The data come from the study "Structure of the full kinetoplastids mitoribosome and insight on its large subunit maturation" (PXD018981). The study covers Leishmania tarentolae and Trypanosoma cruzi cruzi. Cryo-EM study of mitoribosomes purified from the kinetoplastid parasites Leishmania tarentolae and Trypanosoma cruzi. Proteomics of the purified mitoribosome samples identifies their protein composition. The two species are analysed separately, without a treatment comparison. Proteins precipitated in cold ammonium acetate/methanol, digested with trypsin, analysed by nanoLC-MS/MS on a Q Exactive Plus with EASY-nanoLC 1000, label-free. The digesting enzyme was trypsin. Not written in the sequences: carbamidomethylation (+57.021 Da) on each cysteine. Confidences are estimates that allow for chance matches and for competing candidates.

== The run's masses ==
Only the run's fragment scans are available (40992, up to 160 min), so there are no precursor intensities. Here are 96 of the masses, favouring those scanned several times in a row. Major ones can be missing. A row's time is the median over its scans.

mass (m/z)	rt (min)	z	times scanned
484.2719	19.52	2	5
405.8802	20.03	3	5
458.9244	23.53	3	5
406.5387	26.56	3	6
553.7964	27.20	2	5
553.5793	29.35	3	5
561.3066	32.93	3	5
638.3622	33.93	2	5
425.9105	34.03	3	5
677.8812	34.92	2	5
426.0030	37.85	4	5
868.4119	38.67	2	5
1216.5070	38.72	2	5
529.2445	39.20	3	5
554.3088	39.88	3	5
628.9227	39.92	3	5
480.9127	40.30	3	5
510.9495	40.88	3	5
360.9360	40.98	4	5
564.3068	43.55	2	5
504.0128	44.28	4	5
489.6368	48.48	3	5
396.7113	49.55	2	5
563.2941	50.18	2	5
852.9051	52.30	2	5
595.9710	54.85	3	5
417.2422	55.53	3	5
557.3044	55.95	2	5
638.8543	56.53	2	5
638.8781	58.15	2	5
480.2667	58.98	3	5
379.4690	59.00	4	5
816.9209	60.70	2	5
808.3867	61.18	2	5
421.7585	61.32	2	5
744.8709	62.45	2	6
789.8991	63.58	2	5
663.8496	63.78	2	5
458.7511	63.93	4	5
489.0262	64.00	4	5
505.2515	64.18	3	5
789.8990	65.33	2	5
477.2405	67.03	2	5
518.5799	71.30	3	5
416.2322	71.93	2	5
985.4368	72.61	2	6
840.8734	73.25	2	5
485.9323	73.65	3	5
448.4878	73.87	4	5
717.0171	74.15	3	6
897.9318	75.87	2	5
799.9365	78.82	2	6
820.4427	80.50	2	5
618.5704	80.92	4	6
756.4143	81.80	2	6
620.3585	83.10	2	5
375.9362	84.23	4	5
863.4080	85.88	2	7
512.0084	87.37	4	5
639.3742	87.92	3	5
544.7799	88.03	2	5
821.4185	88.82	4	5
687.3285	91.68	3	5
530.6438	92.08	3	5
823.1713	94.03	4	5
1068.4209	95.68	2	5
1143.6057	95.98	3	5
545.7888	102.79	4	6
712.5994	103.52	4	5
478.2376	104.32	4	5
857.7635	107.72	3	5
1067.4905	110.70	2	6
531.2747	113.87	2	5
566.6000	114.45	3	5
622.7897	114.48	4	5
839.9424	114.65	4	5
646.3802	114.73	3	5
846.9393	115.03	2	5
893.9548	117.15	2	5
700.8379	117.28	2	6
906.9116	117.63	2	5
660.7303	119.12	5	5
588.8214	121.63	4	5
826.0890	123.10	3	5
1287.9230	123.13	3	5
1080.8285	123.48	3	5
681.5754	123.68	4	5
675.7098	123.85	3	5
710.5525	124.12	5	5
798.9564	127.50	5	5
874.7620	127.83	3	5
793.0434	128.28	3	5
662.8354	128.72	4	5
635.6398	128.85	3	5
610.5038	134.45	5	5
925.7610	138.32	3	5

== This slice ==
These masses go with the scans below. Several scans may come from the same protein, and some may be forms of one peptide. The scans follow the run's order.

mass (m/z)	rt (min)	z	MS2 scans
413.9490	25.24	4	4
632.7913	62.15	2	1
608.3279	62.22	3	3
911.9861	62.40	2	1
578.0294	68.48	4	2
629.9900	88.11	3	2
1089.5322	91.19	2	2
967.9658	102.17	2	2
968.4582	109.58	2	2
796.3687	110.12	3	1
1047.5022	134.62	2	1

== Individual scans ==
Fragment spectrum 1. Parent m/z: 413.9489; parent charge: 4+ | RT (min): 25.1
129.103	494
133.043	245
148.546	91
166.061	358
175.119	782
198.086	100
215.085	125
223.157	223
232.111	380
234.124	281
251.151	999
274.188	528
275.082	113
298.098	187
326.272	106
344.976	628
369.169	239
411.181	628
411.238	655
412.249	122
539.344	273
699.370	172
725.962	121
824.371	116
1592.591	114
Peak annotations: b2 at 251.151 | y1 at 175.119 | b3 at 411.181 | y2 at 274.188 | y4 at 539.344 | imm. C(cam) at 133.043 | a2 at 223.157 | HC internal at 298.098 | y5 at 699.370 | NC internal at 275.082
Hits:
1) LHCVDNTNCKHVR (prob. 0.99)
From: Ribosomal protein L14, putative (LtaPh_3437500, A0A640KRQ9)

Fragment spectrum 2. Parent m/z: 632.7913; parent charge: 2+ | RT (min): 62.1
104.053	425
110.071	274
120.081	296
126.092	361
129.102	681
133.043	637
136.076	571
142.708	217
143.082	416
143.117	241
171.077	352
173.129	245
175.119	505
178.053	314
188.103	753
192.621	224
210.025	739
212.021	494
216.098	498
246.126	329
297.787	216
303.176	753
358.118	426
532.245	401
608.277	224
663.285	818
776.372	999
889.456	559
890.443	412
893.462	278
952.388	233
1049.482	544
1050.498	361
Peak annotations: y6 at 776.372 | y5 at 663.285 | y2 at 303.176 | a2 at 188.103 | imm. C(cam) at 133.043 | y7 at 889.456 | y8 at 1049.482 | y1 at 175.119 | b2 at 216.098 | b3-18 at 358.118 | imm. M at 104.053 | y4 at 532.245
Hits:
1) NTCILMNDQR (prob. 0.99)
From: Ribosomal protein L14, putative (LtaPh_3437500, A0A640KRQ9)

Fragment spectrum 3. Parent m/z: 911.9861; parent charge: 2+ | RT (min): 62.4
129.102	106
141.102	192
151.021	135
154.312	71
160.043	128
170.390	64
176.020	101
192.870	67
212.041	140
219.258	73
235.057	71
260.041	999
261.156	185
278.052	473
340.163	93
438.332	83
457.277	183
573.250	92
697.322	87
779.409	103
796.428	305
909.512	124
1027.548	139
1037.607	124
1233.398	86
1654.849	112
Peak annotations: y8 at 796.428 | a2 at 141.102 | y2 at 261.156 | y4 at 457.277 | b11 at 1027.548 | y9 at 909.512 | y10 at 1037.607 | y1-18 at 129.102 | y8-17 at 779.409 | PAGN internal at 340.163 | b6 at 573.250
Hits:
1) APSTTDAAAKLPAGNPVNK (prob. 0.90)
From: Ribosomal protein L14, putative (LtaPh_3437500, A0A640KRQ9)

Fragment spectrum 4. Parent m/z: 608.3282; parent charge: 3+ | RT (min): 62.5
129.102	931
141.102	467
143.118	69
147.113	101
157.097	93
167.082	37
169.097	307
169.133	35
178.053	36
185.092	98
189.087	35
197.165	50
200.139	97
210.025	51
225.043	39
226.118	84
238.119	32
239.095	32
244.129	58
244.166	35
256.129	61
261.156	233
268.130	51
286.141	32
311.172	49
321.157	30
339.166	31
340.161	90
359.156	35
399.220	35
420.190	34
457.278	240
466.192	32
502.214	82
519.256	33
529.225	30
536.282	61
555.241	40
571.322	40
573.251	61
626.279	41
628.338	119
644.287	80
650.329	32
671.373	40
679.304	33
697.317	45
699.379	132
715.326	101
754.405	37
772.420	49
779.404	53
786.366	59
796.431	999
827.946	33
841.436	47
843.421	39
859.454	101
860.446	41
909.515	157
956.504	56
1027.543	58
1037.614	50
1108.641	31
The same neutral mass as scan 3, at another charge and at about the same time. Recurring here: scan 3's b6, b11, y2, y4, y8, y9 and y10.
Peak annotations: y8 at 796.431 | y1-18 at 129.102 | a2 at 141.102 | b2 at 169.097 | y4 at 457.278 | y2 at 261.156 | y9 at 909.515 | y7 at 699.379 | y6 at 628.338 | b8 at 715.326 | y1 at 147.113 | PS internal at 185.092 | AK internal at 200.139 | PS-28 internal at 157.097 | PAGN internal at 340.161 | PAG internal at 226.118 | PSTTD internal at 502.214 | b7 at 644.287 | b6 at 573.251 | PAGNPV internal at 536.282 | b3 at 256.129 | b9 at 786.366 | y2-17 at 244.129 | b11 at 1027.543 | y8-17 at 779.404 | PST-18 internal at 268.130 | y10 at 1037.614 | NPV internal at 311.172 | b8-18 at 697.317 | b7-18 at 626.279 | b6-18 at 555.241 | y5 at 571.322 | PS-18 internal at 167.082 | ST internal at 189.087 | TDAA internal at 359.156 | y17(2+) at 827.946 | b3-18 at 238.119 | PST internal at 286.141 | y11 at 1108.641 | b4-18 at 339.166
Hits:
1) APSTTDAAAKLPAGNPVNK (prob. 0.98)
From: Ribosomal protein L14, putative (LtaPh_3437500, A0A640KRQ9)

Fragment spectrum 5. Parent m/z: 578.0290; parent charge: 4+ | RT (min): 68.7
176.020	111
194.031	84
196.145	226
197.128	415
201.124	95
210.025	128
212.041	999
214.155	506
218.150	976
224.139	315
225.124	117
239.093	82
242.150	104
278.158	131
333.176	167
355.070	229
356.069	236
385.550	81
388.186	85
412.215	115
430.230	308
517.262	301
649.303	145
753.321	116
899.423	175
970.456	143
Peak annotations: -
Hits: unassigned

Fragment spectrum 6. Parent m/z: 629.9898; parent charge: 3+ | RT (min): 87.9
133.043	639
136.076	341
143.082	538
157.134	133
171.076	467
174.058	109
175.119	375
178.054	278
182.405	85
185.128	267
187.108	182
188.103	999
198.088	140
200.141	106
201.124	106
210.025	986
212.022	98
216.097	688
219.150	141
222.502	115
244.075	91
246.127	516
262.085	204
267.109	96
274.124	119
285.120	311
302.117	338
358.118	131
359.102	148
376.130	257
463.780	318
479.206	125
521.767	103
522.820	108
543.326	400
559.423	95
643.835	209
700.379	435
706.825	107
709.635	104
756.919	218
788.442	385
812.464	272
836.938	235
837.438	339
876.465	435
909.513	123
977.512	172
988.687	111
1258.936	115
Peak annotations: a2 at 188.103 | b2 at 216.097 | imm. C(cam) at 133.043 | y12(2+) at 700.379 | y5 at 543.326 | y1 at 175.119 | y14(2+) isotope at 837.438 | y8(2+) at 463.780 | b3 at 376.130 | y14(2+) at 836.938 | y13(2+) at 756.919 | y11(2+) at 643.835 | b3-17 at 359.102 | b2-18 at 198.088 | b3-18 at 358.118
Hits:
1) NTCILMNDQRVPLGTR (prob. 0.90)
From: Ribosomal protein L14, putative (LtaPh_3437500, A0A640KRQ9)

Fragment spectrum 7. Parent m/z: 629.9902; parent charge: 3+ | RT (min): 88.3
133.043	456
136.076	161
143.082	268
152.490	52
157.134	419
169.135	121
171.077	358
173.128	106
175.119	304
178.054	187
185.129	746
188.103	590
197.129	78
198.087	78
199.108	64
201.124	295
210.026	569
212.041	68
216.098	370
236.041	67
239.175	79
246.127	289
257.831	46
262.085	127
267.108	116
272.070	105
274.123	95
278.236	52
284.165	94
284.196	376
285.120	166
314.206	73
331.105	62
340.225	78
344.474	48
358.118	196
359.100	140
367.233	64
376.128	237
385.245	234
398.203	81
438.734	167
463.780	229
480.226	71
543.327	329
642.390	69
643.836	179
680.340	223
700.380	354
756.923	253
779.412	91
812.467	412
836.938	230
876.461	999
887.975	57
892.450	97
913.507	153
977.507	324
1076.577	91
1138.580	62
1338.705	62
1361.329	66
Same precursor as scan 6 and at about the same time. Recurring here: scan 6's b3, y1, y5, y8(2+), y11(2+), y12(2+), y13(2+) and y14(2+).
Peak annotations: a2 at 188.103 | imm. C(cam) at 133.043 | b2 at 216.098 | y12(2+) at 700.380 | y5 at 543.327 | y1 at 175.119 | y13(2+) at 756.923 | b3 at 376.128 | y14(2+) at 836.938 | y8(2+) at 463.780 | b3-18 at 358.118 | y11(2+) at 643.836 | b3-17 at 359.100 | b2-18 at 198.087 | y6 at 642.390 | VPLG internal at 367.233 | y10-17 at 1138.580
Hits:
1) NTCILMNDQRVPLGTR (prob. 0.99)
From: Ribosomal protein L14, putative (LtaPh_3437500, A0A640KRQ9)
Probable second peptide in the scan: ALVTPVSLM(+15.99)SAR [z=2] - b2 at 185.129 | b3 at 284.196 | b4 at 385.245 | y4 at 480.226 | y6 at 680.340 | y7 at 779.412 | y8 at 876.461 | y9 at 977.507 | y10 at 1076.577

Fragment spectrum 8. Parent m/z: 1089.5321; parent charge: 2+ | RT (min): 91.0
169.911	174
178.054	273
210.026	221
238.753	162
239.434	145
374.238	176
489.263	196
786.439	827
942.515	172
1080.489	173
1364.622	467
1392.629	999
Peak annotations: b14 at 1392.629 | y7 at 786.439 | a14 at 1364.622 | y4 at 489.263 | y3 at 374.238 | y9 at 942.515
Hits:
1) SRWGNGTEGYGAGVPLSDQVK (prob. 0.60)
2) anything else (prob. 0.40)
From: Ribosomal protein L14, putative (LtaPh_3437500, A0A640KRQ9), if the peptide is right

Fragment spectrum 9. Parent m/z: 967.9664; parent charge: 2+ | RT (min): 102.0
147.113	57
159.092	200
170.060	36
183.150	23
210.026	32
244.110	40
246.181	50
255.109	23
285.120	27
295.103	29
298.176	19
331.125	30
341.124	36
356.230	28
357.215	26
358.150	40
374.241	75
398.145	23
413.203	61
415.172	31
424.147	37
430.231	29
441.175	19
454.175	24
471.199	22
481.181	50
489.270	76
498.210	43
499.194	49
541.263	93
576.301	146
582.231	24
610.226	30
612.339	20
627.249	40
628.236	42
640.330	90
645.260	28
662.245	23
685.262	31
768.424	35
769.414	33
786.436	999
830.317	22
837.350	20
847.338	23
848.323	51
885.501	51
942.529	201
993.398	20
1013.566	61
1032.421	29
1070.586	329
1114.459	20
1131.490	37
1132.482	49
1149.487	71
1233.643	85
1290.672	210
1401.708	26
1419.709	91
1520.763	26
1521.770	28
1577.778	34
Peak annotations: y7 at 786.436 | y11 at 1070.586 | y13 at 1290.672 | y9 at 942.529 | imm. W at 159.092 | y5 at 576.301 | PLSDQ internal at 541.263 | y14 at 1419.709 | PLSDQV internal at 640.330 | y12 at 1233.643 | y4 at 489.270 | y3 at 374.241 | b12 at 1149.487 | PLSD internal at 413.203 | y10 at 1013.566 | y1 at 147.113 | b8-17 at 848.323 | y8 at 885.501 | y2 at 246.181 | b12-17 at 1132.482 | b5-17 at 499.194 | b5-18 at 498.210 | b6-17 at 628.236 | b3 at 358.150 | b6-18 at 627.249 | b2 at 244.110 | b12-18 at 1131.490 | b3-17 at 341.124 | y7-18 at 768.424 | y16 at 1577.778 | y7-17 at 769.414 | b4 at 415.172 | b7-17 at 685.262 | SDQ internal at 331.125 | b11-18 at 1032.421 | y3-18 at 356.230 | y15 isotope at 1521.770 | b6 at 645.260 | y3-17 at 357.215 | y15 at 1520.763 | y14-18 at 1401.708 | b8-18 at 847.338 | b4-17 at 398.145 | b10 at 993.398 | PLS internal at 298.176
Hits:
1) WGNGTEGYGAGVPLSDQVK (prob. 0.99)
From: Ribosomal protein L14, putative (LtaPh_3437500, A0A640KRQ9)

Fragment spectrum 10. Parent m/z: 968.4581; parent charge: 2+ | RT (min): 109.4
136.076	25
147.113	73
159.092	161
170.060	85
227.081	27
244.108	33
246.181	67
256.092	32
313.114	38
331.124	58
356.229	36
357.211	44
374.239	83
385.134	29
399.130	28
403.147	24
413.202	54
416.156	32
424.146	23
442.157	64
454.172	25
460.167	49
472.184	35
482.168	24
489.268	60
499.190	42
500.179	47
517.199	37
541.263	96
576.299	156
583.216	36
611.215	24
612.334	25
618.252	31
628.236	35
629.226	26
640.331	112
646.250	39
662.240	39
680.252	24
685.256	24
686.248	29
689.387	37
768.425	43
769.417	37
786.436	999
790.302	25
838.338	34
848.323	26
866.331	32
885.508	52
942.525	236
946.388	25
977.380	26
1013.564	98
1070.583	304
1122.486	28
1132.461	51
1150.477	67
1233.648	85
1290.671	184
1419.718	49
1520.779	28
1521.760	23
Relative to scan 9, this peptide measures about 0.98 Da heavier. Recurring here: scan 9's y7, y8, y9, y10, y11, y12, y13 and y14. Moved by the same mass: scan 9's b4 to 416.156, b6 to 646.250, b12 to 1150.477.
Peak annotations: y7 at 786.436 | y11 at 1070.583 | y9 at 942.525 | y13 at 1290.671 | imm. W at 159.092 | y5 at 576.299 | PLSDQV internal at 640.331 | y10 at 1013.564 | PLSDQ internal at 541.263 | y12 at 1233.648 | y3 at 374.239 | y1 at 147.113 | b12 at 1150.477 | y2 at 246.181 | y4 at 489.268 | SDQ internal at 331.124 | PLSD internal at 413.202 | y8 at 885.508 | b12-18 at 1132.461 | y14 at 1419.718 | b5-17 at 500.179 | y3-17 at 357.211 | y7-18 at 768.425 | b5-18 at 499.190 | b6 at 646.250 | SDQ-18 internal at 313.114 | y6 at 689.387 | b5 at 517.199 | y7-17 at 769.417 | y3-18 at 356.229 | b6-18 at 628.236 | a8 at 838.338 | b2 at 244.108 | b8 at 866.331 | b4 at 416.156 | a6 at 618.252 | b7-17 at 686.248 | b4-17 at 399.130 | a12 at 1122.486 | b6-17 at 629.226 | b8-18 at 848.323 | imm. Y at 136.076 | b7-18 at 685.256 | N(+0.98)GTE internal at 403.147
Hits:
1) WGN(+0.98)GTEGYGAGVPLSDQVK (prob. 0.95)
From: Ribosomal protein L14, putative (LtaPh_3437500, A0A640KRQ9)

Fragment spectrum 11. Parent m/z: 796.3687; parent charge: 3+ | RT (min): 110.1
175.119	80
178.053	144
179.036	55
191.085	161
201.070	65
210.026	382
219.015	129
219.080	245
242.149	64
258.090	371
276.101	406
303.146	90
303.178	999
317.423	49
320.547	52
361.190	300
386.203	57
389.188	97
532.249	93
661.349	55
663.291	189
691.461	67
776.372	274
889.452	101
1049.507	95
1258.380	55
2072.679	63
Against scan 2, this peptide measures about 1122.52 Da heavier. Recurring here: scan 2's y1, y2, y4, y5, y6 and y7.
Peak annotations: y2 at 303.178 | b3 at 276.101 | b3-18 at 258.090 | a4 at 361.190 | y6 at 776.372 | b2 at 219.080 | y5 at 663.291 | a2 at 191.085 | y7 at 889.452 | b4 at 389.188 | y4 at 532.249 | y1 at 175.119 | b2-18 at 201.070 | LQ internal at 242.149 | SGLQ internal at 386.203
Hits:
1) MSGLQTSFDRNTCILMNDQR (prob. 0.99)
From: Ribosomal protein L14, putative (LtaPh_3437500, A0A640KRQ9)

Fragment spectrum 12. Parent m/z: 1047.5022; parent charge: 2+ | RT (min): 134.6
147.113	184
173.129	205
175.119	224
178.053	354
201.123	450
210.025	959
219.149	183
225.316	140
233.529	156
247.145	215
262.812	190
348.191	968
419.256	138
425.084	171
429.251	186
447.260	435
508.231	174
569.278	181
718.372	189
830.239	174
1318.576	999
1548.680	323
Peak annotations: y11 at 1318.576 | b3 at 348.191 | b2 at 201.123 | b4 at 447.260 | y13 at 1548.680 | FV internal at 247.145 | a2 at 173.129 | b4-18 at 429.251 | y1 at 147.113 | FV-28 internal at 219.149 | y5 at 569.278
Hits:
1) SLFVVTEPCLSEYAMGYK (prob. 0.90)
From: Uncharacterized protein (LtaPh_3309100, A0A640KQB8)

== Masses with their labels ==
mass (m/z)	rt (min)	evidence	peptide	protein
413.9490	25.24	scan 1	LHCVDNTNCKHVR	Ribosomal protein L14, putative (A0A640KRQ9)
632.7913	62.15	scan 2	NTCILMNDQR	Ribosomal protein L14, putative (A0A640KRQ9)
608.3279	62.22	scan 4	APSTTDAAAKLPAGNPVNK	Ribosomal protein L14, putative (A0A640KRQ9)
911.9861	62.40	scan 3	APSTTDAAAKLPAGNPVNK	Ribosomal protein L14, putative (A0A640KRQ9)
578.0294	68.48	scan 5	unknown	-
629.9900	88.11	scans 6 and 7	NTCILMNDQRVPLGTR	Ribosomal protein L14, putative (A0A640KRQ9)
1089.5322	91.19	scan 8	SRWGNGTEGYGAGVPLSDQVK (uncertain)	Ribosomal protein L14, putative (A0A640KRQ9), if the peptide is right
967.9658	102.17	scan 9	WGNGTEGYGAGVPLSDQVK	Ribosomal protein L14, putative (A0A640KRQ9)
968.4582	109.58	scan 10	WGN(+0.98)GTEGYGAGVPLSDQVK	Ribosomal protein L14, putative (A0A640KRQ9)
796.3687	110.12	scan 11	MSGLQTSFDRNTCILMNDQR	Ribosomal protein L14, putative (A0A640KRQ9)
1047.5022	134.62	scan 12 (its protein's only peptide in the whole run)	SLFVVTEPCLSEYAMGYK	Uncharacterized protein (A0A640KQB8) (rests on one peptide)

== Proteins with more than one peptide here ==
- Scans 1, 2, 3, 4, 6, 7, 9, 10 and 11: 6 peptides of Ribosomal protein L14, putative (LtaPh_3437500, A0A640KRQ9). These scans cover residues 10-28, 47-78 and 140-165 of its 190 residues. Scan 8 may belong here too.